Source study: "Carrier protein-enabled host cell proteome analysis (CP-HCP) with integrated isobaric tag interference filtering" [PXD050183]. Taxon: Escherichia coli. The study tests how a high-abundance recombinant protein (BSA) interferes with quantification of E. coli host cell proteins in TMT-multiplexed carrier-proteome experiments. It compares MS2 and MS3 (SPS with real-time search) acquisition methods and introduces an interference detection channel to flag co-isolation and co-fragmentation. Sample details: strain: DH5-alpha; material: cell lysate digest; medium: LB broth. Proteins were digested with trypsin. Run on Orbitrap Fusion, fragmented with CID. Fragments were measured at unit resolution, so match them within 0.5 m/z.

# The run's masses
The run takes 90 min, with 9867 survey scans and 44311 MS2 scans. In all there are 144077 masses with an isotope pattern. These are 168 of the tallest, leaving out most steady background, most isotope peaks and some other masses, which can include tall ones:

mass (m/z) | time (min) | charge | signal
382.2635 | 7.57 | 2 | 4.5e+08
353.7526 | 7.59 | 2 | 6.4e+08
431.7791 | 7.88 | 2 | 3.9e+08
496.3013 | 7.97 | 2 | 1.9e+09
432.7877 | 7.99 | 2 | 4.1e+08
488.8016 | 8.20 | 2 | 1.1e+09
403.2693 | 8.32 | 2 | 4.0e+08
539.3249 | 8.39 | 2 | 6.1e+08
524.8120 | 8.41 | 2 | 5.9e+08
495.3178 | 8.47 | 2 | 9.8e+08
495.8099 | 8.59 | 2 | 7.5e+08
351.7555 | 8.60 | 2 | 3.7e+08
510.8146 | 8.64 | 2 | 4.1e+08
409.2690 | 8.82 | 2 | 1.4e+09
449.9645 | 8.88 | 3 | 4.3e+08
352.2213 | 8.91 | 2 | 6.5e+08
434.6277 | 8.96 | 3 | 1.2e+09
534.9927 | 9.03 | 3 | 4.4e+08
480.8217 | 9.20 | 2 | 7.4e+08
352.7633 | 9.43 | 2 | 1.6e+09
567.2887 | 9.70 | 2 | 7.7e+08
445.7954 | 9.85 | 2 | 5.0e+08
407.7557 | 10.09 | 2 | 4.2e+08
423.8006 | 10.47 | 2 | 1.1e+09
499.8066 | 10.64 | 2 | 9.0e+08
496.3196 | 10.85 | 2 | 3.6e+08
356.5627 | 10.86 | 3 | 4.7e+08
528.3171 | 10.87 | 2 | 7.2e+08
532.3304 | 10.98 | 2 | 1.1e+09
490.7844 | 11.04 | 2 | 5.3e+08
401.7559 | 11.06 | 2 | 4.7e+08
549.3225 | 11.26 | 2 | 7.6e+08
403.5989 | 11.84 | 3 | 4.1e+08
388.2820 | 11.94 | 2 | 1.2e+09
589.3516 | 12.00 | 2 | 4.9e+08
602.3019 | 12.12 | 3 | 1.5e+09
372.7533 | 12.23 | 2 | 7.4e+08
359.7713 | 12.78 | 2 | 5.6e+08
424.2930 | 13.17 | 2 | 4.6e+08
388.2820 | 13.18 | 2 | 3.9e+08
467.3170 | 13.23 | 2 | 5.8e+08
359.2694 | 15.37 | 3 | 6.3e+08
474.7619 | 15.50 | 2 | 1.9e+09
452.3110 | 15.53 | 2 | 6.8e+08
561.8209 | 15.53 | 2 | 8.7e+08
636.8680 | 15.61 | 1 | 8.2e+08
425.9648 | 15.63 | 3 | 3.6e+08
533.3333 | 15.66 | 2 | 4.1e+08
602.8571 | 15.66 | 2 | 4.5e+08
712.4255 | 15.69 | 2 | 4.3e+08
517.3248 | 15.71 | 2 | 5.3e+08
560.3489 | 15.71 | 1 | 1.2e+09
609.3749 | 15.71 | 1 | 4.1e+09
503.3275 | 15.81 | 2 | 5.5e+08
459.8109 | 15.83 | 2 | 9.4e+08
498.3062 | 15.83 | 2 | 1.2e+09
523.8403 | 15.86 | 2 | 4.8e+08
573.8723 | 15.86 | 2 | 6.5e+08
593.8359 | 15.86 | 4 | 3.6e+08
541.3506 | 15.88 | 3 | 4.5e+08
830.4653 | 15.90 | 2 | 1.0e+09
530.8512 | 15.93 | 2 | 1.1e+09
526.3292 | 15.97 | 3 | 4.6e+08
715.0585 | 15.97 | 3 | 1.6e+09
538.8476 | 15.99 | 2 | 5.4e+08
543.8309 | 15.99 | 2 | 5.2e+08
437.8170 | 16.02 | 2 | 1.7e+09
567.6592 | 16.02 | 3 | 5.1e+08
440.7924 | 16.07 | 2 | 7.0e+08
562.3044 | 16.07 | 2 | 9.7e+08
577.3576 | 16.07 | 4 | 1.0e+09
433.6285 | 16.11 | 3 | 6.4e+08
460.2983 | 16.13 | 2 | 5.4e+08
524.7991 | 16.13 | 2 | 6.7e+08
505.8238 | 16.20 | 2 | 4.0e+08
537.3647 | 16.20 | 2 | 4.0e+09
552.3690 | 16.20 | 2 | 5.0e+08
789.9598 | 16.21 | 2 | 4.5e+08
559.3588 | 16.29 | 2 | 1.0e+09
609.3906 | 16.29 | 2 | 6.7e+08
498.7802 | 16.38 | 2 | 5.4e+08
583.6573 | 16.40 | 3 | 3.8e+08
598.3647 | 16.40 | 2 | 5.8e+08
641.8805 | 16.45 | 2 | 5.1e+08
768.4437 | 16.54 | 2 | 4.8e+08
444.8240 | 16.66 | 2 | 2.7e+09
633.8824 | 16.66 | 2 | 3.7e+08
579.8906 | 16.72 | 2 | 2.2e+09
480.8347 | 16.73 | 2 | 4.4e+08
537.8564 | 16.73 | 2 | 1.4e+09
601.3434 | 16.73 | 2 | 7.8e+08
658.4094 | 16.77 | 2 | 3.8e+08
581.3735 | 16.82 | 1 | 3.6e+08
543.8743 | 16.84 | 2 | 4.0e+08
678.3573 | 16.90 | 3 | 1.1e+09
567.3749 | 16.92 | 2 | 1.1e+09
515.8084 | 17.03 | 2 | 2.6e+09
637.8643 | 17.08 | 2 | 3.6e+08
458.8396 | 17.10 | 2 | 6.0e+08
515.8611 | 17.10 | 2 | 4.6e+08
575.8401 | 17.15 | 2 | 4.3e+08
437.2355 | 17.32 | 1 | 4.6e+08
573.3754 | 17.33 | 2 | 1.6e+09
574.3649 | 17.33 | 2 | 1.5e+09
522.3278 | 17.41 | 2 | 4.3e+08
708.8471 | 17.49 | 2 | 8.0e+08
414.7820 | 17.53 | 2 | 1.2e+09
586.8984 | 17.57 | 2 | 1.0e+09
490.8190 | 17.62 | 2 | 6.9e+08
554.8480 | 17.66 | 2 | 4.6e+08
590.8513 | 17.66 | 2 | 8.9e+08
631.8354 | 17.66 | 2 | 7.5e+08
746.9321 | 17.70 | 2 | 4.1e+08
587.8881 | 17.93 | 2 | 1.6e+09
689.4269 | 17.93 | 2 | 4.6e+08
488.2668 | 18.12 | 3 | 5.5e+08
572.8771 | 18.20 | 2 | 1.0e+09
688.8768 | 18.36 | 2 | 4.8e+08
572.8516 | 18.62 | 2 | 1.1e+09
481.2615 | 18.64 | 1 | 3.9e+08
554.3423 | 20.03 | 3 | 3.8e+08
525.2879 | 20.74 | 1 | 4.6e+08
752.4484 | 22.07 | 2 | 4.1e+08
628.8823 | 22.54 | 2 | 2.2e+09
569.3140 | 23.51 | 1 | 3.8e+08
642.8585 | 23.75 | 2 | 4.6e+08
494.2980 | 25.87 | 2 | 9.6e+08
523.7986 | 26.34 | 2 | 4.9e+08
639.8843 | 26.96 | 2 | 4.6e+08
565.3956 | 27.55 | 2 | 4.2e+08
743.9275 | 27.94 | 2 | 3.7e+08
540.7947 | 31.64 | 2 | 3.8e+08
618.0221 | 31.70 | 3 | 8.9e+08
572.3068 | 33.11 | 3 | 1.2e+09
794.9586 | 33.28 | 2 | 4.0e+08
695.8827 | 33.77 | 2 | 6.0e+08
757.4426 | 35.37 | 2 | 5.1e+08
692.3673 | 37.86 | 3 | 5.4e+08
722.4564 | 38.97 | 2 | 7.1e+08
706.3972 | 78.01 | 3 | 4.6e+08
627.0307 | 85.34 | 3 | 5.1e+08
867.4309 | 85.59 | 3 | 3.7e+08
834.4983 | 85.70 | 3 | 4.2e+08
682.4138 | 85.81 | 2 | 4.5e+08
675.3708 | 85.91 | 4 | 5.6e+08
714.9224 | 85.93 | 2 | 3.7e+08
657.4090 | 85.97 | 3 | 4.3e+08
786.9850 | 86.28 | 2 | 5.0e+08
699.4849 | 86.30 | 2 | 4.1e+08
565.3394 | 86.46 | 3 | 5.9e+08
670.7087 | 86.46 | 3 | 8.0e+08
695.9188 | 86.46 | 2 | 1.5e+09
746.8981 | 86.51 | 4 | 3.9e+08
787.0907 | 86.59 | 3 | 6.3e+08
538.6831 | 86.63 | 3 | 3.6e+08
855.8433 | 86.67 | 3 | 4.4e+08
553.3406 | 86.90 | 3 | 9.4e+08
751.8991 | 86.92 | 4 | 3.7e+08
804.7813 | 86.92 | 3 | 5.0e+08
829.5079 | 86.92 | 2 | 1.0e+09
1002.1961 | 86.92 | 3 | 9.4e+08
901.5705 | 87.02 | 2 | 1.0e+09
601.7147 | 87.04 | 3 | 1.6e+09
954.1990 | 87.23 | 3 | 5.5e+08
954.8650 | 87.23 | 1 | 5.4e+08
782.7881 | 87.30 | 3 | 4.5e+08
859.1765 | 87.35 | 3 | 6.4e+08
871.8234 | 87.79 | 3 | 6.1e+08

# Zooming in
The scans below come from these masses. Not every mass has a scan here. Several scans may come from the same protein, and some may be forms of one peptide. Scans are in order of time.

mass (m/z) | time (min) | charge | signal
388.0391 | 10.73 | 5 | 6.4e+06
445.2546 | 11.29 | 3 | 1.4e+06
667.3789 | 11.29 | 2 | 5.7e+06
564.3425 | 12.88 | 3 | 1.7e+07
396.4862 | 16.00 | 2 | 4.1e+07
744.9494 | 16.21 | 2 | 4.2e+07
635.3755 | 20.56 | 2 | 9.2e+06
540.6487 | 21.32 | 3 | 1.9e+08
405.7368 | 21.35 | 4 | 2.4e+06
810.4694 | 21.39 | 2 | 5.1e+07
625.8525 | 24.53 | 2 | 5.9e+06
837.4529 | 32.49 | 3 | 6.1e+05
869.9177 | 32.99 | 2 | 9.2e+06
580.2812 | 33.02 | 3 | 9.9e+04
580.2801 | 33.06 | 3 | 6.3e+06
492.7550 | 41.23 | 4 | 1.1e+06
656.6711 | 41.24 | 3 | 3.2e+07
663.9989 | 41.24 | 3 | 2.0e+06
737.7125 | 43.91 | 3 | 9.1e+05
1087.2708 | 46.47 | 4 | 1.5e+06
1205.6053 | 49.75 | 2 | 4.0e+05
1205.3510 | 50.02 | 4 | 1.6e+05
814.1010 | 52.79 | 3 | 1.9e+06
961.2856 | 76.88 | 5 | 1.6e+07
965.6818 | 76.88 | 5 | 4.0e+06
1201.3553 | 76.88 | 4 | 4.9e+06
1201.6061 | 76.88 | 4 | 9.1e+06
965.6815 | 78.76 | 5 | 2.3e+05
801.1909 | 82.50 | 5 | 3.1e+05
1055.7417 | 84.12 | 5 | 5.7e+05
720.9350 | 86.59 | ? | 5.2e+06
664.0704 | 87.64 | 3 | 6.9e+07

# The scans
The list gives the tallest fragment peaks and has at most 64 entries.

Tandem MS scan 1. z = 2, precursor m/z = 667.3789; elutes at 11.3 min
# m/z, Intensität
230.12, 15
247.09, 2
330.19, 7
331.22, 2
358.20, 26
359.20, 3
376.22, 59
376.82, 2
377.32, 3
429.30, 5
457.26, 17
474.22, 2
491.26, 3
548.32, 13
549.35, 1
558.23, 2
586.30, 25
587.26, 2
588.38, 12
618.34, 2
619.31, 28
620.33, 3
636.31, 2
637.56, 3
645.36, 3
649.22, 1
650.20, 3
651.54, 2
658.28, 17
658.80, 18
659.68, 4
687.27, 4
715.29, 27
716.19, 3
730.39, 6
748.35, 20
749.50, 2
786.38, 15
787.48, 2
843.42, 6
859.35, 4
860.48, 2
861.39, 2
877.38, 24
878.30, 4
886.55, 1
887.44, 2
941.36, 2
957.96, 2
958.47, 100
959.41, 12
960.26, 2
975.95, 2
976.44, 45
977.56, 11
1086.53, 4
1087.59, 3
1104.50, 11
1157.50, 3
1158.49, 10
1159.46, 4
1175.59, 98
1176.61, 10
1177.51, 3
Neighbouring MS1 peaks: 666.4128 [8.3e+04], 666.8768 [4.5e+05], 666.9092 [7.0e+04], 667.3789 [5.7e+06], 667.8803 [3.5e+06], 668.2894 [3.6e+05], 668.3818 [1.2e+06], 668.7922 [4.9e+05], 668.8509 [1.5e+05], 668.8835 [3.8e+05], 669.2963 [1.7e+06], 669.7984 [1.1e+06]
Likeliest peptide: (tmt)-QVEEAGDK(tmt) (prob. 0.99)
Fragment assignments: 958.47 = b(7), 376.22 = y(1), 976.44 = y(7), 619.31 = y(4), 715.29 = b(4), 358.20 = b(1), 586.30 = b(3), 877.38 = y(6), 748.35 = y(5), 457.26 = b(2), 658.28 = p-H2O^2+, 786.38 = b(5), 548.32 = y(3), 977.56 = y(7) M+1, 330.19 = a(1), 843.42 = b(6), 730.39 = y(5)-H2O, 429.30 = a(2), 687.27 = a(4), 859.35 = y(6)-H2O, 878.30 = y(6) M+1, 716.19 = b(4) M+1, 491.26 = y(2), 620.33 = y(4) M+1, 558.23 = a(3), 587.26 = b(3) M+1, 749.50 = y(5) M+1, 787.48 = b(5) M+1, 941.36 = b(7)-NH3, 549.35 = y(3) M+1

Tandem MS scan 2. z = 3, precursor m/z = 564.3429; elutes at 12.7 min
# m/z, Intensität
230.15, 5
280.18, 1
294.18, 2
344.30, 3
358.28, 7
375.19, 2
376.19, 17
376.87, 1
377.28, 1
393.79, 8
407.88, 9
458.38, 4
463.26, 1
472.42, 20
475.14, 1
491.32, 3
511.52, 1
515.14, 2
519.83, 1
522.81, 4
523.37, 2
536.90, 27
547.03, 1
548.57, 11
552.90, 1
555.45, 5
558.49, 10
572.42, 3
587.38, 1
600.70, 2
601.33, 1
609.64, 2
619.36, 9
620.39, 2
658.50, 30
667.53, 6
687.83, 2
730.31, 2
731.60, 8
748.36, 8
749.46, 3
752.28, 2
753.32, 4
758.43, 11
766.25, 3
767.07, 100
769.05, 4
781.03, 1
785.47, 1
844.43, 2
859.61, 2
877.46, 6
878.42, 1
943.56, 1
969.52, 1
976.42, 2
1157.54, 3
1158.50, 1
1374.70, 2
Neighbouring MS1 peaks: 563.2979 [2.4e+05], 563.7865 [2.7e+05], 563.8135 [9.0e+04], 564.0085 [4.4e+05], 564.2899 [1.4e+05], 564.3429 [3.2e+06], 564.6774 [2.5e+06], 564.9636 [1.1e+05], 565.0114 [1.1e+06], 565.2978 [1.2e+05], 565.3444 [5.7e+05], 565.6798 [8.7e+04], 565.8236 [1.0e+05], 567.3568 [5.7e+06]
Against scan 1, the neutral mass is about 357.26 Da heavier. Shared peaks include that scan's y(1), y(2), y(4), y(5), y(6) and y(7). Moved by the same mass: scan 1's b(3) to 943.56 (b(4) here).
Likeliest peptide: (tmt)-K(tmt)QVEEAGDK(tmt) (prob. 0.99)
Fragment assignments: 658.50 = b(8)^2+, 536.90 = b(5)^2+, 472.42 = b(4)^2+, 376.19 = y(1), 558.49 = p-H2O^3+, 619.36 = y(4), 407.88 = b(3)^2+, 748.36 = y(5), 877.46 = y(6), 749.46 = y(5) M+1, 572.42 = b(6)^2+, 491.32 = y(2), 730.31 = y(5)-H2O, 976.42 = y(7), 620.39 = y(4) M+1, 878.42 = y(6) M+1, 943.56 = b(4)

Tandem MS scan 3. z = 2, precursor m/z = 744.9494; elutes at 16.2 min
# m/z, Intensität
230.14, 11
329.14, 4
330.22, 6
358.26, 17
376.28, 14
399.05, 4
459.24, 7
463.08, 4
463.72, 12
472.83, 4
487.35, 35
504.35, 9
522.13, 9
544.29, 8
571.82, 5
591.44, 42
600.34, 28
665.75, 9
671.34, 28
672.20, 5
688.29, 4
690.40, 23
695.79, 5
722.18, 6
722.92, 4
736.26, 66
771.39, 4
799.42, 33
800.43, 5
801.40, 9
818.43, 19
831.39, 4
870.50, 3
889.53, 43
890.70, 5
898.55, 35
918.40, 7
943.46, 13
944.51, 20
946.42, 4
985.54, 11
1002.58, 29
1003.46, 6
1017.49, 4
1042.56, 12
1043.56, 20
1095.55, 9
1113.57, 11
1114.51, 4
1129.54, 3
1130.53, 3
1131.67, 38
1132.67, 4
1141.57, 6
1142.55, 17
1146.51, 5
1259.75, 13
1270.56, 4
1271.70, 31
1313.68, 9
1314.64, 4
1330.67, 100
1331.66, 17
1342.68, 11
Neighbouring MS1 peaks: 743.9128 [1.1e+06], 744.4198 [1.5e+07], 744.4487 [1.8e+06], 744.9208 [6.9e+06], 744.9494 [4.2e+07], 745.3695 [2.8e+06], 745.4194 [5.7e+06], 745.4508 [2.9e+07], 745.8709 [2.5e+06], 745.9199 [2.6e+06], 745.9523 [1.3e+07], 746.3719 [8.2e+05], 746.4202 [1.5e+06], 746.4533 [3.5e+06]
Likeliest peptide: (tmt)-QELAQVSQK(tmt) (prob. 0.99)
Fragment assignments: 736.26 = p-H2O^2+, 889.53 = y(6), 591.44 = y(3), 1131.67 = y(8), 487.35 = b(2), 898.55 = b(6), 799.42 = b(5), 1002.58 = y(7), 600.34 = b(3), 671.34 = b(4), 690.40 = y(4), 818.43 = y(5), 358.26 = b(1), 376.28 = y(1), 985.54 = b(7), 1113.57 = b(8), 504.35 = y(2), 1095.55 = b(8)-H2O, 801.40 = y(5)-NH3, 459.24 = a(2), 330.22 = a(1), 1003.46 = y(7) M+1, 672.20 = b(4) M+1, 890.70 = y(6) M+1, 1114.51 = b(8) M+1, 771.39 = a(5), 1132.67 = y(8) M+1, 870.50 = a(6)

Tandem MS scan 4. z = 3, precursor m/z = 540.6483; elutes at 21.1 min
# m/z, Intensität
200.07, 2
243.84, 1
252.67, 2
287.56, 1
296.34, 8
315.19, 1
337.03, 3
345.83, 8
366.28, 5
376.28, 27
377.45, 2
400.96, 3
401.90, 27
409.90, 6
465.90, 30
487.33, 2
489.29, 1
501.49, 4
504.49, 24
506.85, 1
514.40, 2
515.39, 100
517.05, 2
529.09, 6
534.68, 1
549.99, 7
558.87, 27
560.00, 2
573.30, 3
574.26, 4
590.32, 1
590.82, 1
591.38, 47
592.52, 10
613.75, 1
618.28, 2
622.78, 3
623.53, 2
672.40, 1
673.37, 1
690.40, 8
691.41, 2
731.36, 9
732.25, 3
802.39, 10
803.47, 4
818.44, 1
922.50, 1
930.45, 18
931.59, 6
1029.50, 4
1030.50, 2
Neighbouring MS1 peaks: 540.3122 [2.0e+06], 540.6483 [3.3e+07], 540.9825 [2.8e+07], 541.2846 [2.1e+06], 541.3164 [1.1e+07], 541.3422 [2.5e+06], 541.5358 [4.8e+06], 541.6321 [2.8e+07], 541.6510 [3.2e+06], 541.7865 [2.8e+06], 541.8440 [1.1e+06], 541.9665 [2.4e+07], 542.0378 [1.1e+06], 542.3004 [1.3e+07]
Compared with scan 3, this peptide measures about 131.04 Da heavier. The peaks in common include that scan's y(1), y(2), y(3), y(4) and y(5). Shifted by that mass: scan 3's b(1) to 489.29 (b(2) here), b(2) to 618.28 (b(3) here), b(3) to 731.36 (b(4) here), b(4) to 802.39 (b(5) here), b(5) to 930.45 (b(6) here).
Likeliest peptide: (tmt)-MQELAQVSQK(tmt) (prob. 0.99)
Fragment assignments: 515.39 = b(7)^2+, 591.38 = y(3), 465.90 = b(6)^2+, 401.90 = b(5)^2+, 376.28 = y(1), 558.87 = b(8)^2+, 504.49 = y(2), 930.45 = b(6), 592.52 = y(3) M+1, 802.39 = b(5), 731.36 = b(4), 296.34 = y(3)^2+, 345.83 = y(4)^2+, 690.40 = y(4), 409.90 = y(5)^2+, 931.59 = b(6) M+1, 574.26 = y(3)-NH3, 1029.50 = b(7), 803.47 = b(5) M+1, 573.30 = y(3)-H2O, 622.78 = b(9)^2+, 732.25 = b(4) M+1, 377.45 = y(1) M+1, 252.67 = y(2)^2+, 691.41 = y(4) M+1, 618.28 = b(3), 1030.50 = b(7) M+1, 818.44 = y(5), 489.29 = b(2)

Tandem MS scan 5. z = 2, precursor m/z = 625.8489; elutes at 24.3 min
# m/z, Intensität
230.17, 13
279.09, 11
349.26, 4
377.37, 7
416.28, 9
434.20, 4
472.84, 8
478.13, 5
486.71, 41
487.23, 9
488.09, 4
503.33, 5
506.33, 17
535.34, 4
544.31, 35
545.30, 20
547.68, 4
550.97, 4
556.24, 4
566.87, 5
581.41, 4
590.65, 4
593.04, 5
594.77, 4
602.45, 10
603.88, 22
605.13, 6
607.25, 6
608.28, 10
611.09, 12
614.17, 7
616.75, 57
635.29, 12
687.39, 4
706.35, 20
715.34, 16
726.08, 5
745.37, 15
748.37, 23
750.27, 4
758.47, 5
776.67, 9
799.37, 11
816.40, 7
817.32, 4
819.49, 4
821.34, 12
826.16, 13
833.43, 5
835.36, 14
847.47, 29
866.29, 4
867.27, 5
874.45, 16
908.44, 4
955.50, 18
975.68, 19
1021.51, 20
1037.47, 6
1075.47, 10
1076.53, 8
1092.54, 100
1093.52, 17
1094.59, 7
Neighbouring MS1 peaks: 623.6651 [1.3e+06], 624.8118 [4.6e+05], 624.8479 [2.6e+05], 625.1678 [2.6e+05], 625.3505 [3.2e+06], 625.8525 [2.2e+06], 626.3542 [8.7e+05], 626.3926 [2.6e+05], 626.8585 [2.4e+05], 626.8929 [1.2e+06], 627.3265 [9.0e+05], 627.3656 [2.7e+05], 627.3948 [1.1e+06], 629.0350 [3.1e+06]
Likeliest peptide: (tmt)-FEELVQTR (prob. 0.90)
Fragment assignments: 616.75 = p-H2O^2+, 847.47 = b(5), 748.37 = b(4), 506.33 = b(2), 874.45 = y(7), 745.37 = y(6), 635.29 = b(3), 1076.53 = b(7), 377.37 = b(1), 607.25 = a(3), 503.33 = y(4), 819.49 = a(5), 349.26 = a(1)

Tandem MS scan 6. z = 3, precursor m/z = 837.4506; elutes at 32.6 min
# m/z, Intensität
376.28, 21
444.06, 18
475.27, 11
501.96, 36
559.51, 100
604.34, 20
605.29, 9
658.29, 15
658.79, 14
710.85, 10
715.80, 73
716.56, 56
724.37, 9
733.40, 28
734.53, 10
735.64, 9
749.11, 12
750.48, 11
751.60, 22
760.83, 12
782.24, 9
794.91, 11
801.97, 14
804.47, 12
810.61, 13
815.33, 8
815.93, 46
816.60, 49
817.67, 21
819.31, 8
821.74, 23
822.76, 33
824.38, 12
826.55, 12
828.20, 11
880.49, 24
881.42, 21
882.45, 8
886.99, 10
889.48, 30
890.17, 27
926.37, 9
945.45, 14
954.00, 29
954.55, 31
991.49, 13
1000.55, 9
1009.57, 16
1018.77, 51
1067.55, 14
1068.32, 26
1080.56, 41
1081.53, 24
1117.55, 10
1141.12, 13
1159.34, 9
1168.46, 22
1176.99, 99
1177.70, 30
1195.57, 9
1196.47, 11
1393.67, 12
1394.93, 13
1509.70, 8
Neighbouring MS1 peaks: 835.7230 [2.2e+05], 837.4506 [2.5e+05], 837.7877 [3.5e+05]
Likeliest peptide: (tmt)-NAK(tmt)DDDVVDAEFEEVK(tmt) (prob. 0.99)
Fragment assignments: 559.51 = b(6)^2+, 715.80 = b(9)^2+, 1018.77 = b(14)^2+, 815.93 = b(11)^2+, 1080.56 = y(7), 501.96 = b(5)^2+, 889.48 = b(12)^2+, 954.00 = b(13)^2+, 733.40 = y(4), 1068.32 = b(15)^2+, 880.49 = y(5), 1081.53 = y(7) M+1, 751.60 = b(10)^2+, 376.28 = y(1), 604.34 = y(3), 1009.57 = y(6), 658.29 = b(8)^2+, 991.49 = y(6)-H2O, 1393.67 = y(10), 475.27 = y(2), 734.53 = y(4) M+1, 1117.55 = b(6), 1195.57 = y(8), 605.29 = y(3) M+1

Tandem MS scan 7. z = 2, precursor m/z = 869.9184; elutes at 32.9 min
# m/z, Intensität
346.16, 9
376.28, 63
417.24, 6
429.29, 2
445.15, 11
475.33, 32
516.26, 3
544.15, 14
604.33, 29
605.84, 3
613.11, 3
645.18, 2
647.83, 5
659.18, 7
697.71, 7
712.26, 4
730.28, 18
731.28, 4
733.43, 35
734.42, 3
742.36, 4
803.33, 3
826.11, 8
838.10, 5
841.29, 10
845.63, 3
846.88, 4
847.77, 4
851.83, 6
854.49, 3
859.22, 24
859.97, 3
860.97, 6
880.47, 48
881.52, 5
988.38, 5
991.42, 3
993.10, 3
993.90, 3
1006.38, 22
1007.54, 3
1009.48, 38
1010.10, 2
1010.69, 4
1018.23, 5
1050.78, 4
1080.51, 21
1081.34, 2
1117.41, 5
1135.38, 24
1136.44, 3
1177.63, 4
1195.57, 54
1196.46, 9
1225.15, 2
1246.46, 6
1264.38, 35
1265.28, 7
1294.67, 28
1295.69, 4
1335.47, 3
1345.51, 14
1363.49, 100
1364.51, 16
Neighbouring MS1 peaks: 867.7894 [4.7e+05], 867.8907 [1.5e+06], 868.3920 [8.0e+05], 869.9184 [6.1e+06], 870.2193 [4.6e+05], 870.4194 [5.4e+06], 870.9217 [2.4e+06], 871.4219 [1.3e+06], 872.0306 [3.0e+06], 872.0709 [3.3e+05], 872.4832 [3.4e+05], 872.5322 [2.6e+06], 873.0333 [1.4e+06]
Compared with scan 6, the neutral mass is about 771.51 Da lighter. Shared peaks include that scan's y(1), y(2), y(3), y(4), y(5), y(6), y(7) and y(8). Moved by the same mass: scan 6's b(6) to 346.16 (b(3) here).
Likeliest peptide: DDDVVDAEFEEVK(tmt) (prob. 0.99)
Fragment assignments: 1363.49 = b(12), 376.28 = y(1), 1195.57 = y(8), 880.47 = y(5), 1009.48 = y(6), 733.43 = y(4), 1264.38 = b(11), 475.33 = y(2), 604.33 = y(3), 1294.67 = y(9), 859.22 = b(8), 1135.38 = b(10), 1006.38 = b(9), 1080.51 = y(7), 730.28 = b(7), 1364.51 = b(12) M+1, 1345.51 = b(12)-H2O, 544.15 = b(5), 445.15 = b(4), 841.29 = b(8)-H2O, 1196.46 = y(8) M+1, 346.16 = b(3), 1265.28 = b(11) M+1, 659.18 = b(6), 417.24 = a(4), 1246.46 = b(11)-H2O, 860.97 = p-H2O^2+, 647.83 = y(9)^2+, 881.52 = y(5) M+1, 1117.41 = b(10)-H2O, 988.38 = b(9)-H2O, 712.26 = b(7)-H2O, 1177.63 = y(8)-H2O, 1295.69 = y(9) M+1, 731.28 = b(7) M+1, 991.42 = y(6)-H2O, 734.42 = y(4) M+1, 1136.44 = b(10) M+1, 516.26 = a(5), 1007.54 = b(9) M+1, 1081.34 = y(7) M+1

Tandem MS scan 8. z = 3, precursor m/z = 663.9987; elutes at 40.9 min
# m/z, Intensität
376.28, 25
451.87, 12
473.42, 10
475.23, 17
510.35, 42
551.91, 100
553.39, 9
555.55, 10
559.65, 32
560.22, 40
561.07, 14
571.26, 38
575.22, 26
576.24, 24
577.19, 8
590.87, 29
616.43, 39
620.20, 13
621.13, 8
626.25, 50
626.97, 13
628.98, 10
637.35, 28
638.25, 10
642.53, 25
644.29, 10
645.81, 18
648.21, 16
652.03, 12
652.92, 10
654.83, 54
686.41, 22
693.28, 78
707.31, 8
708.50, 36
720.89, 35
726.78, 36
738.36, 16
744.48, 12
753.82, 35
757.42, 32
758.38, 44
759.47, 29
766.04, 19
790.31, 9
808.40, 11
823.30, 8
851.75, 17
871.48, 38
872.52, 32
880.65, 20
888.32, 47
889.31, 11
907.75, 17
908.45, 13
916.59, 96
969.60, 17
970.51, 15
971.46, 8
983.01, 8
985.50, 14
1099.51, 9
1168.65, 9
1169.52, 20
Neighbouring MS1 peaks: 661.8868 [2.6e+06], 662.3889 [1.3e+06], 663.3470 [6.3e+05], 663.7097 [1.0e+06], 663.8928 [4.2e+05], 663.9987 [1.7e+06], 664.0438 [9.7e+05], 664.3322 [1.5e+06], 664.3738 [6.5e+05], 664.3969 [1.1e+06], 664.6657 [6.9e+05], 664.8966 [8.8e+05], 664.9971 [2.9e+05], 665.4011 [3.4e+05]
Relative to scan 7, the neutral mass is about 251.15 Da heavier. Recurring here: scan 7's y(1), y(2) and y(5).
Likeliest peptide: (tmt)-DDDVVDAEFEEVK(tmt) + a sodium ion in place of a proton (+21.982 Da) (site open) (prob. 0.90)
Fragment assignments: 551.91 = y(7)^2+, 888.32 = b(6), 758.38 = b(11)^2+, 708.50 = y(10)^2+, 575.22 = b(3), 376.28 = y(1), 880.65 = y(5), 766.04 = y(11)^2+, 475.23 = y(2), 889.31 = b(6) M+1, 823.30 = y(12)^2+

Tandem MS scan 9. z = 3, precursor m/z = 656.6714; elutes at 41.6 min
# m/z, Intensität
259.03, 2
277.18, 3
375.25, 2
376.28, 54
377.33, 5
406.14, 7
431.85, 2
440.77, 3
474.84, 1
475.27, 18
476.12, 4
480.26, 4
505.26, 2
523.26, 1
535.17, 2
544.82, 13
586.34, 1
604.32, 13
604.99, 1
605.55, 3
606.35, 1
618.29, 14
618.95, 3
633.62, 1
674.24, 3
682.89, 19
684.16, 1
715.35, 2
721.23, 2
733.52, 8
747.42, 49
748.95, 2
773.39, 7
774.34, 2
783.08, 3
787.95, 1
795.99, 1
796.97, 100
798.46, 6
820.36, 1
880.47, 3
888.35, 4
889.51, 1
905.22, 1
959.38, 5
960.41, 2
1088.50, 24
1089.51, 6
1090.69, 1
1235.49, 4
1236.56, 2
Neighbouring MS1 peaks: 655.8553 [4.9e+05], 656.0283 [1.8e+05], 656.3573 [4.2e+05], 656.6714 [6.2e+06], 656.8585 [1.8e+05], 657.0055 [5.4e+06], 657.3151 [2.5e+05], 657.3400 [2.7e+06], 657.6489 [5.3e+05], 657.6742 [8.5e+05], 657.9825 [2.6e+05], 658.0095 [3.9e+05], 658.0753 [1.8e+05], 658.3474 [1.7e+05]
Relative to scan 7, the neutral mass is about 229.17 Da heavier. The peaks in common include that scan's y(1), y(2), y(3), y(4) and y(5). Moved by the same mass: scan 7's b(4) to 674.24, b(5) to 773.39, b(6) to 888.35, b(7) to 959.38, b(8) to 1088.50.
Likeliest peptide: (tmt)-DDDVVDAEFEEVK(tmt) (prob. 0.99)
Fragment assignments: 796.97 = b(12)^2+, 376.28 = y(1), 747.42 = b(11)^2+, 1088.50 = b(8), 682.89 = b(10)^2+, 475.27 = y(2), 618.29 = b(9)^2+, 604.32 = y(3), 544.82 = b(8)^2+, 733.52 = y(4), 773.39 = b(5), 1089.51 = b(8) M+1, 959.38 = b(7), 377.33 = y(1) M+1, 1235.49 = b(9), 476.12 = y(2) M+1, 888.35 = b(6), 480.26 = b(7)^2+, 880.47 = y(5), 674.24 = b(4), 440.77 = y(5)^2+, 1236.56 = b(9) M+1, 505.26 = y(6)^2+, 960.41 = b(7) M+1, 774.34 = b(5) M+1, 889.51 = b(6) M+1

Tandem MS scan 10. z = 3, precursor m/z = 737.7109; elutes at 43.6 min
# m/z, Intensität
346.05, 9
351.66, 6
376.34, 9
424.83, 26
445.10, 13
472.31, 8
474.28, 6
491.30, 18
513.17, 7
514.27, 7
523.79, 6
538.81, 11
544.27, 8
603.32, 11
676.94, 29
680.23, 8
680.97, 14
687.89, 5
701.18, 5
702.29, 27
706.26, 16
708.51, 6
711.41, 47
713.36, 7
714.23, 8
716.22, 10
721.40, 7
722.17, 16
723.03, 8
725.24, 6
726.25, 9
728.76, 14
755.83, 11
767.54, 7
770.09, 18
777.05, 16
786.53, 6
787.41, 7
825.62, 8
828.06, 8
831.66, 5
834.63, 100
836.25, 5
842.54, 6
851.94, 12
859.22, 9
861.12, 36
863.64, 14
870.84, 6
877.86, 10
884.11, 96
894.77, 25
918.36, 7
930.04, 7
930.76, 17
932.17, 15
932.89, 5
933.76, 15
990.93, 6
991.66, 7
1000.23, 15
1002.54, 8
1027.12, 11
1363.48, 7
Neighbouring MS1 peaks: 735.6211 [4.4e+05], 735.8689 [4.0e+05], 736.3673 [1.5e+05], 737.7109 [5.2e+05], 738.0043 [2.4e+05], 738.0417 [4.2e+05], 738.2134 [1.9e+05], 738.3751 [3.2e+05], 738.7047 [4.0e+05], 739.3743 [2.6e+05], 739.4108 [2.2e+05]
Relative to scan 7, this peptide measures about 472.29 Da heavier. The peaks in common include that scan's b(3), b(4), b(5), b(8), b(12) and y(1). Moved by the same mass, divided by the ion's charge: that scan's y(9)^2+ to 884.11 (y(11)^2+ here).
Likeliest peptide: DDDVVDAEFEEVK(tmt)DK(tmt) (prob. 0.99)
Fragment assignments: 834.63 = y(10)^2+, 884.11 = y(11)^2+, 861.12 = b(13)^2+, 676.94 = y(7)^2+, 424.83 = y(3)^2+, 491.30 = y(2), 777.05 = y(9)^2+, 933.76 = y(12)^2+, 445.10 = b(4), 851.94 = b(13)-H2O^2+, 603.32 = y(6)^2+, 538.81 = y(5)^2+, 346.05 = b(3), 376.34 = y(1), 859.22 = b(8), 544.27 = b(5), 825.62 = y(10)-H2O^2+, 1363.48 = b(12), 918.36 = b(14)^2+, 990.93 = y(13)^2+

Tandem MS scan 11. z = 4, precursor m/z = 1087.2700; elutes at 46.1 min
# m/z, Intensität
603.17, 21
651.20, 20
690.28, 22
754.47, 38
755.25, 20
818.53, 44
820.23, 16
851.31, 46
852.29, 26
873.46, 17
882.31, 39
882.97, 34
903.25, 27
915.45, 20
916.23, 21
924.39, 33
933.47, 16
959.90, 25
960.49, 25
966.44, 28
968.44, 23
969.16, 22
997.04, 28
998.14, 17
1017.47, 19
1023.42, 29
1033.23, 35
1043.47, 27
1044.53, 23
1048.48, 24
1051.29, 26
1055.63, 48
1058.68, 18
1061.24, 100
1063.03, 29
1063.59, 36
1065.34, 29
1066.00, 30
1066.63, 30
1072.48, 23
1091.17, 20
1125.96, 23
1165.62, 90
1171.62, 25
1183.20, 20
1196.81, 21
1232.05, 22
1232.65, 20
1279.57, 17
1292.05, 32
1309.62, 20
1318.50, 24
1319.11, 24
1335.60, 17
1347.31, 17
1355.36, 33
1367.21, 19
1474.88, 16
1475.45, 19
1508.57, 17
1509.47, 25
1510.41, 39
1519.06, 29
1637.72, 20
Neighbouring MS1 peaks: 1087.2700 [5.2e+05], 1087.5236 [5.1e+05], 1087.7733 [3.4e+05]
Likeliest peptide: (tmt)-LMEIAQQQHAQQQTAGADASANNAK(tmt)DDDVVDAEFEE (prob. 0.90)
Fragment assignments: 818.53 = b(12)^2+, 882.31 = b(13)^2+, 754.47 = b(11)^2+, 1292.05 = y(23)^2+, 997.04 = b(16)^2+, 1043.47 = b(7), 1171.62 = b(8), 1319.11 = b(23)^2+, 1125.96 = b(19)^2+, 968.44 = b(15)^2+, 690.28 = b(10)^2+, 603.17 = b(3), 1309.62 = b(23)-H2O^2+, 915.45 = b(6), 1335.60 = y(35)^3+

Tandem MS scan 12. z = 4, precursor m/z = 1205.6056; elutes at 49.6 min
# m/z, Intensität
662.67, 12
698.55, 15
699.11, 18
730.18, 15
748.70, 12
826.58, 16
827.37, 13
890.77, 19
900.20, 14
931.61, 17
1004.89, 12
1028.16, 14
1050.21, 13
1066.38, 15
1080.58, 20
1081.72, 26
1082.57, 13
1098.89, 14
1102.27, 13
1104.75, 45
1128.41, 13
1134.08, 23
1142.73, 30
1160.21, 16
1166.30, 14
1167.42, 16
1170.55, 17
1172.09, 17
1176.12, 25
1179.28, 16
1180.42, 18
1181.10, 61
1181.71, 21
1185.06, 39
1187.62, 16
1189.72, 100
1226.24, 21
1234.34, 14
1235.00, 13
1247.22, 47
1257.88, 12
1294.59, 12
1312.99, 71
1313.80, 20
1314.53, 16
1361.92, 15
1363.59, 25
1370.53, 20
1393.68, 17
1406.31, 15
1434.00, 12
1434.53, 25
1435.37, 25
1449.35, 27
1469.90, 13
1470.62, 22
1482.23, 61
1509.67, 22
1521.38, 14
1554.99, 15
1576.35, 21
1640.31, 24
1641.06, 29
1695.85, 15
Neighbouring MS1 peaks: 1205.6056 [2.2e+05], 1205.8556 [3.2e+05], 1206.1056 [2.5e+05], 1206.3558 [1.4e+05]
Likeliest peptide: (tmt)-LM(ox)EIAQQQHAQQQTAGADASANNAK(tmt)DDDVVDAEFEEVK(tmt) as its M+1 isotope (prob. 0.60) or (tmt)-LM(ox)EIAQQQHAQQQTAGADASANN(deam)AK(tmt)DDDVVDAEFEEVK(tmt) (prob. 0.10) or (tmt)-LM(ox)EIAQQQHAQQQTAGADASAN(deam)NAK(tmt)DDDVVDAEFEEVK(tmt) (prob. 0.10)
Fragment assignments for the first candidate: 1312.99 = y(20)^2+, 1247.22 = b(31)^3+, 1434.53 = y(23)^2+, 1370.53 = y(21)^2+, 1080.58 = y(7), 890.77 = b(13)^2+, 1393.68 = y(10), 1170.55 = b(8)-NH3, 931.61 = b(6), 1187.62 = b(8), 826.58 = b(12)^2+, 698.55 = b(10)^2+, 1469.90 = y(24)^2+, 1294.59 = y(9)

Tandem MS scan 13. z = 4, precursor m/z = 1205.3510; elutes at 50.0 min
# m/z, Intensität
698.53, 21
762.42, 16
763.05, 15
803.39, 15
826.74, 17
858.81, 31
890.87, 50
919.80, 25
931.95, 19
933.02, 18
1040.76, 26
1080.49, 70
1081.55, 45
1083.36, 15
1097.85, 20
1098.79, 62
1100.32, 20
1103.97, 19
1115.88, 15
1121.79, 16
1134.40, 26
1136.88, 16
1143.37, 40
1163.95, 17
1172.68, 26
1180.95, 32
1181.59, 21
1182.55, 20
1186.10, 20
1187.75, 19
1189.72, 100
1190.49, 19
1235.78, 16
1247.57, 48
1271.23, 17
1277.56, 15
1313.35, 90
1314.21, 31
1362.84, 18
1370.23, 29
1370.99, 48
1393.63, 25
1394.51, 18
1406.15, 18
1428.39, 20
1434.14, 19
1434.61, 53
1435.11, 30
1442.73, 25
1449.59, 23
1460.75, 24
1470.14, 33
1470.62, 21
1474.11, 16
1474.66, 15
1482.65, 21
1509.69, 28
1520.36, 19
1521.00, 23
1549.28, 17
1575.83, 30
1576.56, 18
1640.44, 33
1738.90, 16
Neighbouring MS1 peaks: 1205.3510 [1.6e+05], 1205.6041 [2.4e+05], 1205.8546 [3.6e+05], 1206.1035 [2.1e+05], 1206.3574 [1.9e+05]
Likeliest peptide: (tmt)-LM(ox)EIAQQQHAQQQTAGADASANNAK(tmt)DDDVVDAEFEEVK(tmt) (prob. 0.99)
Fragment assignments: 1080.49 = y(7), 1434.61 = y(23)^2+, 890.87 = b(13)^2+, 1081.55 = y(7) M+1, 1470.14 = y(24)^2+, 1370.23 = y(21)^2+, 1040.76 = b(17)^2+, 1393.63 = y(10), 698.53 = b(10)^2+, 1520.36 = y(25)^2+, 1187.75 = b(8), 1406.15 = y(22)^2+ or b(35)^3+, 1394.51 = y(10) M+1, 826.74 = b(12)^2+, 1738.90 = y(13), 762.42 = b(11)^2+, 1277.56 = y(19)^2+ or y(9)-NH3, 803.39 = b(5)

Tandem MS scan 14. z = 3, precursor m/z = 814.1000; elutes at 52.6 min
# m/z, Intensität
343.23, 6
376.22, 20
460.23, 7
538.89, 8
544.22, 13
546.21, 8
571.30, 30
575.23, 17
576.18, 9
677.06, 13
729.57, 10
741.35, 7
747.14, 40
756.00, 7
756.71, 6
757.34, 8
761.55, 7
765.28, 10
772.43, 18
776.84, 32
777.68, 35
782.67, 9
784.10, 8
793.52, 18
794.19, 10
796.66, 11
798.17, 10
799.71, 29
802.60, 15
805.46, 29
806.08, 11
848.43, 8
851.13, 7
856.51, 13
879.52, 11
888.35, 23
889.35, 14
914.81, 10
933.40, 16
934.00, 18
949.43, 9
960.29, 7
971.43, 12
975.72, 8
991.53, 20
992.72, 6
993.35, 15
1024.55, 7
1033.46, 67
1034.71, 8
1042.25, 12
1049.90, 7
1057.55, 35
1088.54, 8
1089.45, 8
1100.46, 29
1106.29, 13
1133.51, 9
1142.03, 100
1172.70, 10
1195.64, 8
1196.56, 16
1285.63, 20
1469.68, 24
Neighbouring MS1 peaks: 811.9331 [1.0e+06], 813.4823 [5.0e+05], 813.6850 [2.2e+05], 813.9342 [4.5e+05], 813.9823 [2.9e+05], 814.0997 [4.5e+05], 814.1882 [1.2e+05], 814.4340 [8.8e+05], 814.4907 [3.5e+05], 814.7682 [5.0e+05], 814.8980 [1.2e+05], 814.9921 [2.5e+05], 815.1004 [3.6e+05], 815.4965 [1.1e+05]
Relative to scan 10, the neutral mass is about 229.17 Da heavier. The peaks in common include that scan's y(1), y(5)^2+, y(7)^2+, y(9)^2+ and y(12)^2+. Shifted by that mass, divided by the ion's charge: that scan's b(3) to 575.23, b(8) to 1088.54, b(13)^2+ to 975.72.
Likeliest peptide: (tmt)-DDDVVDAEFEEVK(tmt)DK(tmt) (prob. 0.99)
Fragment assignments: 1033.46 = b(14)^2+, 747.14 = b(11)^2+, 776.84 = y(9)^2+, 888.35 = b(6), 991.53 = y(13)^2+, 376.22 = y(1), 934.00 = y(12)^2+, 575.23 = b(3), 889.35 = b(6) M+1, 677.06 = y(7)^2+, 848.43 = y(3), 1088.54 = b(8), 975.72 = b(13)^2+, 538.89 = y(5)^2+, 460.23 = b(2), 741.35 = y(8)^2+

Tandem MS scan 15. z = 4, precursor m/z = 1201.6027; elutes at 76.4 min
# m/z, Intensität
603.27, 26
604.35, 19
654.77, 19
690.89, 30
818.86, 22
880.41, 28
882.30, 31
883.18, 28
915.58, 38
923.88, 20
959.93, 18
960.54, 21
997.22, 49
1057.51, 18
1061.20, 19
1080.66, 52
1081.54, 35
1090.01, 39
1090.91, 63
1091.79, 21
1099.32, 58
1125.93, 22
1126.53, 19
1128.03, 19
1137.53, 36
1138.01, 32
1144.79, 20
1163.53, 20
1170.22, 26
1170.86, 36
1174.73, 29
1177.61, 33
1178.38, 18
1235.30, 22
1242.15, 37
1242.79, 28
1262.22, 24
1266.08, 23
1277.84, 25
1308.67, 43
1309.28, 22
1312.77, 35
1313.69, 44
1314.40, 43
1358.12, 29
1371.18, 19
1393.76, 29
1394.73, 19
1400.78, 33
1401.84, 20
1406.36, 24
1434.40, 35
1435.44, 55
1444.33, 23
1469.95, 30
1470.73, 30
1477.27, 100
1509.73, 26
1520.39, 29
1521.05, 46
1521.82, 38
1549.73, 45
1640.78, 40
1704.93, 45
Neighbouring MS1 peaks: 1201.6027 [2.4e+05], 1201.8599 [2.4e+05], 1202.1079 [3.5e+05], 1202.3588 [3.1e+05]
Likeliest peptide: (tmt)-LMEIAQQQHAQQQTAGADASANNAK(tmt)DDDVVDAEFEEVK(tmt) as its M+1 isotope (prob. 0.25) or (tmt)-LMEIAQQQHAQQQTAGADASAN(deam)NAK(tmt)DDDVVDAEFEEVK(tmt) (prob. 0.15) or (tmt)-LMEIAQQQHAQQ(deam)QTAGADASANNAK(tmt)DDDVVDAEFEEVK(tmt) (prob. 0.10) or (tmt)-LMEIAQQQHAQ(deam)QQTAGADASANNAK(tmt)DDDVVDAEFEEVK(tmt) (prob. 0.10)
Fragment assignments for the first candidate: 1099.32 = y(27)^3+ or b(27)^3+, 1080.66 = y(7), 997.22 = b(16)^2+, 1308.67 = b(9), 1090.01 = b(18)^2+, 915.58 = b(6), 1137.53 = b(28)^3+, 1312.77 = y(20)^2+, 1081.54 = y(7) M+1, 1434.40 = y(23)^2+, 1400.78 = b(35)^3+ or y(35)^3+, 1469.95 = y(24)^2+, 1520.39 = y(25)^2+, 1393.76 = y(10), 880.41 = y(5), 603.27 = b(3), 818.86 = b(12)^2+, 1125.93 = b(19)^2+, 1394.73 = y(10) M+1, 654.77 = b(9)^2+

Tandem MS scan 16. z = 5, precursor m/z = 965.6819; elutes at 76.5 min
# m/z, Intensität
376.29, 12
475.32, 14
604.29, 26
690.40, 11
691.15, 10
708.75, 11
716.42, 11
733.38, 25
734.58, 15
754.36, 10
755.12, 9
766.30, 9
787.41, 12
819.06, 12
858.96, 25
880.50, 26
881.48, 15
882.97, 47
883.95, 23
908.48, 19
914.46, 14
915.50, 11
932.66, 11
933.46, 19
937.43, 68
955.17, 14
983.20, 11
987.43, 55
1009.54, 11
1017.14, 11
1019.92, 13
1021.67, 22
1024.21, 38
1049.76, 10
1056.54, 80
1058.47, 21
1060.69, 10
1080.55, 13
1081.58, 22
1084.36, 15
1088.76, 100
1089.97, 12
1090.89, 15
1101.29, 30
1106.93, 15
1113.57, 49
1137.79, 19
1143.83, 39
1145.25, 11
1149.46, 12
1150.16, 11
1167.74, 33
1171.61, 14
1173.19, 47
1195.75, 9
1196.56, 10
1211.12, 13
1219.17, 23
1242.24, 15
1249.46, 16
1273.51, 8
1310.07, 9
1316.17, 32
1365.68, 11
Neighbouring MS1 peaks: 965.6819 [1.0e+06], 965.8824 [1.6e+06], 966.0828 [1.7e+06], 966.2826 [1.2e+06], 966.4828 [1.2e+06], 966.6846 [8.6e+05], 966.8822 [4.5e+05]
Likeliest peptide: none found

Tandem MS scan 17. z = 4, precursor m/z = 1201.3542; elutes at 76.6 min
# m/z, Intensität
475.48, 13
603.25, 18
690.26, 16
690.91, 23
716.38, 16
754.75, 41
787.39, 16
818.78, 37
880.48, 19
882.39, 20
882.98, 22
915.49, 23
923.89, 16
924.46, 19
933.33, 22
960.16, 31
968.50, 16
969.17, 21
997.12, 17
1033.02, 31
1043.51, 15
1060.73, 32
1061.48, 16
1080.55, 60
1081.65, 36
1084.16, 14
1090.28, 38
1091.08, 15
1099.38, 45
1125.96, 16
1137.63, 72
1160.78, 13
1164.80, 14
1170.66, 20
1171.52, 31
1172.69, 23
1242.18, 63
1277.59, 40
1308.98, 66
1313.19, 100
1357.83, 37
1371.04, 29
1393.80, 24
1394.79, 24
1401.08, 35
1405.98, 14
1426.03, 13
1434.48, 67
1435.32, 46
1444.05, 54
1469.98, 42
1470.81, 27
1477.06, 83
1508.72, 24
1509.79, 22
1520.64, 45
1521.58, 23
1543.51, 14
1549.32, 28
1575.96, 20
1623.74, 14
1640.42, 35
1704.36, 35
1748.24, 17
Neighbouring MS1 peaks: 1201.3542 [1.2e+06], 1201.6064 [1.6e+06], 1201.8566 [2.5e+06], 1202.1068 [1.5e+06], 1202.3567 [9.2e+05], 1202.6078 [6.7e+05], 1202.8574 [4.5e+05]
Compared with scan 13, the neutral mass is about 15.99 Da lighter. Shared peaks include scan 13's y(7), y(10), y(23)^2+, y(24)^2+ and y(25)^2+. Shifted by that mass, divided by the ion's charge: scan 13's b(5) to 787.39, b(8) to 1171.52, b(10)^2+ to 690.26, b(12)^2+ to 818.78, b(13)^2+ to 882.39.
Likeliest peptide: (tmt)-LMEIAQQQHAQQQTAGADASANNAK(tmt)DDDVVDAEFEEVK(tmt) (prob. 0.99)
Fragment assignments: 1137.63 = b(28)^3+, 1434.48 = y(23)^2+, 1080.55 = y(7), 1444.05 = y(36)^3+, 1099.38 = y(27)^3+, 1520.64 = y(25)^2+, 1469.98 = y(24)^2+, 754.75 = b(11)^2+ or y(11)^2+, 1277.59 = y(19)^2+, 1090.28 = b(18)^2+, 818.78 = b(12)^2+, 1081.65 = y(7) M+1, 1060.73 = b(26)^3+, 1171.52 = b(8), 1033.02 = b(17)^2+, 1393.80 = y(10), 1508.72 = y(11), 1394.79 = y(10) M+1, 1172.69 = b(8) M+1, 915.49 = b(6), 933.33 = b(14)^2+, 1509.79 = y(11) M+1, 882.39 = b(13)^2+, 880.48 = y(5), 603.25 = b(3), 1748.24 = y(29)^2+, 997.12 = b(16)^2+, 690.26 = b(10)^2+, 1125.96 = b(19)^2+, 787.39 = b(5), 968.50 = b(15)^2+, 716.38 = b(4), 1043.51 = b(7), 1084.16 = y(15)^2+, 1623.74 = y(12), 1405.98 = y(22)^2+, 475.48 = y(2)

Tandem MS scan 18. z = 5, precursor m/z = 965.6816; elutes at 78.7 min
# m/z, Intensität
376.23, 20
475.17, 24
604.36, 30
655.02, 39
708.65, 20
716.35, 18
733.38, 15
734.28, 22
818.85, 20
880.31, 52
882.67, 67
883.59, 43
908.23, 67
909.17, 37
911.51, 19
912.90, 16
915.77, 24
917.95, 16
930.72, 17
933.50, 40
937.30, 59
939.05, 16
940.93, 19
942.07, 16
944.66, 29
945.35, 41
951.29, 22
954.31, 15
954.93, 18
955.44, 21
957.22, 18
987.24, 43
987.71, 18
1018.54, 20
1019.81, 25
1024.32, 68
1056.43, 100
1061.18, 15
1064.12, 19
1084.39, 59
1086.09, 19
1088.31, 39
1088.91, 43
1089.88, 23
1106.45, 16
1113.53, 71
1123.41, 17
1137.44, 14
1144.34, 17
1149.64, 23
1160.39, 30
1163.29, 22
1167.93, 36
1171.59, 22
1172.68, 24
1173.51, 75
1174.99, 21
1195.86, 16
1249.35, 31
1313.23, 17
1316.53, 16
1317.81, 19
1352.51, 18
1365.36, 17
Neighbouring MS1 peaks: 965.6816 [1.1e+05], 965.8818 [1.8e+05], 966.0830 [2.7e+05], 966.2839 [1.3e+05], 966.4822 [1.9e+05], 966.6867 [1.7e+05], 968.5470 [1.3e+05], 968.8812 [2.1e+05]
Compared with scan 17, the neutral mass is about 21.98 Da heavier. Shared peaks include that scan's b(4), b(8), y(2) and y(5).
Likeliest peptide: (tmt)-LMEIAQQQHAQQQTAGADASANNAK(tmt)DDDVVDAEFEEVK(tmt) with a sodium ion in place of a proton (+21.982 Da) (unlocalised) (prob. 0.90)
Fragment assignments: 882.67 = b(13)^2+ or y(20)^3+, 880.31 = y(5), 655.02 = b(9)^2+, 604.36 = y(3), 475.17 = y(2), 1171.59 = b(8), 376.23 = y(1), 716.35 = b(4), 1316.53 = y(9), 733.38 = y(4)

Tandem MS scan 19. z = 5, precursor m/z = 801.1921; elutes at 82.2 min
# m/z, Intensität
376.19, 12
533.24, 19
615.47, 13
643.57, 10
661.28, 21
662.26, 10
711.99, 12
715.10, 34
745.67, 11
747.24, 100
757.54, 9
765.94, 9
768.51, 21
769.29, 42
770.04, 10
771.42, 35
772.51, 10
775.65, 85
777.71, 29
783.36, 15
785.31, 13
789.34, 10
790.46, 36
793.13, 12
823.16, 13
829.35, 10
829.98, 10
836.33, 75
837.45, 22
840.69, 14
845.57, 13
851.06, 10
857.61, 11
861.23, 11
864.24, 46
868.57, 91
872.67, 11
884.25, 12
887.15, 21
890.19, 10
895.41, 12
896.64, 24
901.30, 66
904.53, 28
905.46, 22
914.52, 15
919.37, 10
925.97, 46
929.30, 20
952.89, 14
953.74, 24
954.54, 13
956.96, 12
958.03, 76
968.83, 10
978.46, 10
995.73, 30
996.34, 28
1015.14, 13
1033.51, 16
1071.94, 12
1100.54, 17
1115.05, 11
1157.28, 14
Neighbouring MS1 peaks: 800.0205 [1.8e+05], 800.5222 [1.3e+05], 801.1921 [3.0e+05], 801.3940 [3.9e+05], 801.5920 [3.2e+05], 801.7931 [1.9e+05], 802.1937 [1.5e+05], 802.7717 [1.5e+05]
Likeliest peptide: unassigned

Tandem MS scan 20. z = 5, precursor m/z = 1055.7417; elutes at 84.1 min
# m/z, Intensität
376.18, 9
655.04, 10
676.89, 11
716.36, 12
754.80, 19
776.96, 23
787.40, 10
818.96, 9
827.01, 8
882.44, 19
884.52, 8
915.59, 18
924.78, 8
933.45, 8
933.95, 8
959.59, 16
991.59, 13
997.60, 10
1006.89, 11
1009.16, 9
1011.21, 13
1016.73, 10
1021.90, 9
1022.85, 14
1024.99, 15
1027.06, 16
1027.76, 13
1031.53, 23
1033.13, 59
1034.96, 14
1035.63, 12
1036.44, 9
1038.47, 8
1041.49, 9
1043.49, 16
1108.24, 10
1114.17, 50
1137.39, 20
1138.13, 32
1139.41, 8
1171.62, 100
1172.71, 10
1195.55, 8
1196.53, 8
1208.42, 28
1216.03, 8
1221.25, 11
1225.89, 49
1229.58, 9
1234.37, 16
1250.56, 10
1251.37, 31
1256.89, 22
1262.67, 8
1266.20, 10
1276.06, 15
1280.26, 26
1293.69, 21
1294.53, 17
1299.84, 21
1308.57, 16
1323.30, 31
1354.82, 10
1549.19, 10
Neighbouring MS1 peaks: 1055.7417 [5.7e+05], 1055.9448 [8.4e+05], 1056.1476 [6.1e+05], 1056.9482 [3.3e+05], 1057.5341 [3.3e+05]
Compared with scan 17, the neutral mass is about 472.28 Da heavier. Shared peaks include scan 17's b(4), b(5), b(6), b(7), b(8) and b(13)^2+. Shifted by that mass, divided by the ion's charge: that scan's y(27)^3+ to 1256.89 (y(29)^3+ here).
Likeliest peptide: (tmt)-LMEIAQQQHAQQQTAGADASANNAK(tmt)DDDVVDAEFEEVK(tmt)DK(tmt) (prob. 0.90)
Fragment assignments: 1171.62 = b(8), 1114.17 = y(25)^3+, 1323.30 = y(31)^3+, 776.96 = y(9)^2+, 1256.89 = y(29)^3+, 882.44 = b(13)^2+, 915.59 = b(6), 1308.57 = b(9), 1043.49 = b(7), 716.36 = b(4), 676.89 = y(7)^2+, 787.40 = b(5), 655.04 = b(9)^2+, 1549.19 = y(22)^2+, 1172.71 = b(8) M+1, 376.18 = y(1), 933.95 = y(12)^2+, 1195.55 = b(21)-H2O^2+

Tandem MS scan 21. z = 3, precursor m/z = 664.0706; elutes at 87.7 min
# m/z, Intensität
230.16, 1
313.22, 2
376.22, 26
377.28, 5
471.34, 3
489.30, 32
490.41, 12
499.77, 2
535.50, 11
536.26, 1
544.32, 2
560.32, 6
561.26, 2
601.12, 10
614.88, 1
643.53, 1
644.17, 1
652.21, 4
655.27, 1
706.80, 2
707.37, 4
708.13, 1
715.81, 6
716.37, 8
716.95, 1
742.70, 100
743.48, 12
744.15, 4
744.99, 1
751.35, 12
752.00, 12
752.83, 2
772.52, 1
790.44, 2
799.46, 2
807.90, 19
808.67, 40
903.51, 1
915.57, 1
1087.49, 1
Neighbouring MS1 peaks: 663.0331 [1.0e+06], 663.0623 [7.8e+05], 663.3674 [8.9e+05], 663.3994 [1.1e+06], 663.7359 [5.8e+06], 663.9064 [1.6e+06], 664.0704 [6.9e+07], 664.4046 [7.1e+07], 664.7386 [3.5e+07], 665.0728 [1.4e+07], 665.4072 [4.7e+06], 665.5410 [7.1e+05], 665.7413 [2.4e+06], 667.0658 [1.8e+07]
Likeliest peptide: (tmt)-TAIESALTALETALK(tmt) (prob. 0.99)
Fragment assignments: 742.70 = b(13)-H2O^2+, 489.30 = y(2), 376.22 = y(1), 807.90 = b(14)^2+, 751.35 = b(13)^2+, 490.41 = y(2) M+1, 535.50 = b(9)-H2O^2+, 601.12 = b(10)^2+, 716.37 = b(12)^2+, 560.32 = y(3), 377.28 = y(1) M+1, 471.34 = y(2)-H2O, 544.32 = b(9)^2+, 790.44 = y(5), 561.26 = y(3) M+1

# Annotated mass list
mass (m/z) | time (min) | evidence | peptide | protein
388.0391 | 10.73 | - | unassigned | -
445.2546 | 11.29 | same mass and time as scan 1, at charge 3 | (tmt)-QVEEAGDK(tmt) | dnaK
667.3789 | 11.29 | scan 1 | (tmt)-QVEEAGDK(tmt) | dnaK
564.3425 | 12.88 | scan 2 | (tmt)-K(tmt)QVEEAGDK(tmt) | dnaK
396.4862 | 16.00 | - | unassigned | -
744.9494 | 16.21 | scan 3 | (tmt)-QELAQVSQK(tmt) | dnaK
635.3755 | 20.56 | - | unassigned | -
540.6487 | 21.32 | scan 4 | (tmt)-MQELAQVSQK(tmt) | dnaK
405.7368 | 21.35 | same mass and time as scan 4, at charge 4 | (tmt)-MQELAQVSQK(tmt) | dnaK
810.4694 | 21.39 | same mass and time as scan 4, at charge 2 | (tmt)-MQELAQVSQK(tmt) | dnaK
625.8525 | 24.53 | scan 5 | (tmt)-FEELVQTR | dnaK
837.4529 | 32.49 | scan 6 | (tmt)-NAK(tmt)DDDVVDAEFEEVK(tmt) | dnaK
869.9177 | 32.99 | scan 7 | DDDVVDAEFEEVK(tmt) | dnaK
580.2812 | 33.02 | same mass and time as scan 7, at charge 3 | DDDVVDAEFEEVK(tmt) | dnaK
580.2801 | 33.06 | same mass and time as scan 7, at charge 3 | DDDVVDAEFEEVK(tmt) | dnaK
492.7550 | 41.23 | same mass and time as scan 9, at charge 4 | (tmt)-DDDVVDAEFEEVK(tmt) | dnaK
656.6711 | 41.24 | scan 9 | (tmt)-DDDVVDAEFEEVK(tmt) | dnaK
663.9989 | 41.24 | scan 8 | (tmt)-DDDVVDAEFEEVK(tmt) with a sodium ion in place of a proton (+21.982 Da) (unlocalised) | dnaK
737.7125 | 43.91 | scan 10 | DDDVVDAEFEEVK(tmt)DK(tmt) | dnaK
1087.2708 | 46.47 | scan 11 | (tmt)-LMEIAQQQHAQQQTAGADASANNAK(tmt)DDDVVDAEFEE | dnaK
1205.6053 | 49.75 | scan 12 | (tmt)-LM(ox)EIAQQQHAQQQTAGADASANNAK(tmt)DDDVVDAEFEEVK(tmt) as its M+1 isotope (uncertain) | dnaK, if the peptide is right
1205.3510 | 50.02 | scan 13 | (tmt)-LM(ox)EIAQQQHAQQQTAGADASANNAK(tmt)DDDVVDAEFEEVK(tmt) | dnaK
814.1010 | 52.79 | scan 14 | (tmt)-DDDVVDAEFEEVK(tmt)DK(tmt) | dnaK
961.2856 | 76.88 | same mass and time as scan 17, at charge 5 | (tmt)-LMEIAQQQHAQQQTAGADASANNAK(tmt)DDDVVDAEFEEVK(tmt) | dnaK
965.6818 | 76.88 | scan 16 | unassigned | -
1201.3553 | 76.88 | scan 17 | (tmt)-LMEIAQQQHAQQQTAGADASANNAK(tmt)DDDVVDAEFEEVK(tmt) | dnaK
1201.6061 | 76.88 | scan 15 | (tmt)-LMEIAQQQHAQQQTAGADASANNAK(tmt)DDDVVDAEFEEVK(tmt) as its M+1 isotope (only a guess) | dnaK, if the peptide is right
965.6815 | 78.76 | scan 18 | (tmt)-LMEIAQQQHAQQQTAGADASANNAK(tmt)DDDVVDAEFEEVK(tmt) + a sodium ion in place of a proton (+21.982 Da) (site open) | dnaK
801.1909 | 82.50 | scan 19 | unassigned | -
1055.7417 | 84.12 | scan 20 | (tmt)-LMEIAQQQHAQQQTAGADASANNAK(tmt)DDDVVDAEFEEVK(tmt)DK(tmt) | dnaK
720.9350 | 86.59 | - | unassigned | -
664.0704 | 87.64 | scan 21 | (tmt)-TAIESALTALETALK(tmt) | dnaK

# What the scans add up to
- Scans 1, 2, 3, 4, 5, 6, 7, 8, 9, 10, 11, 13, 14, 17, 18, 20 and 21: 12 peptides of Chaperone protein DnaK (dnaK, P0A6Z0). These scans cover residues 529-536, 548-556, 563-577 and 588-637 of its 638 residues. Scans 12 and 15 may belong here too.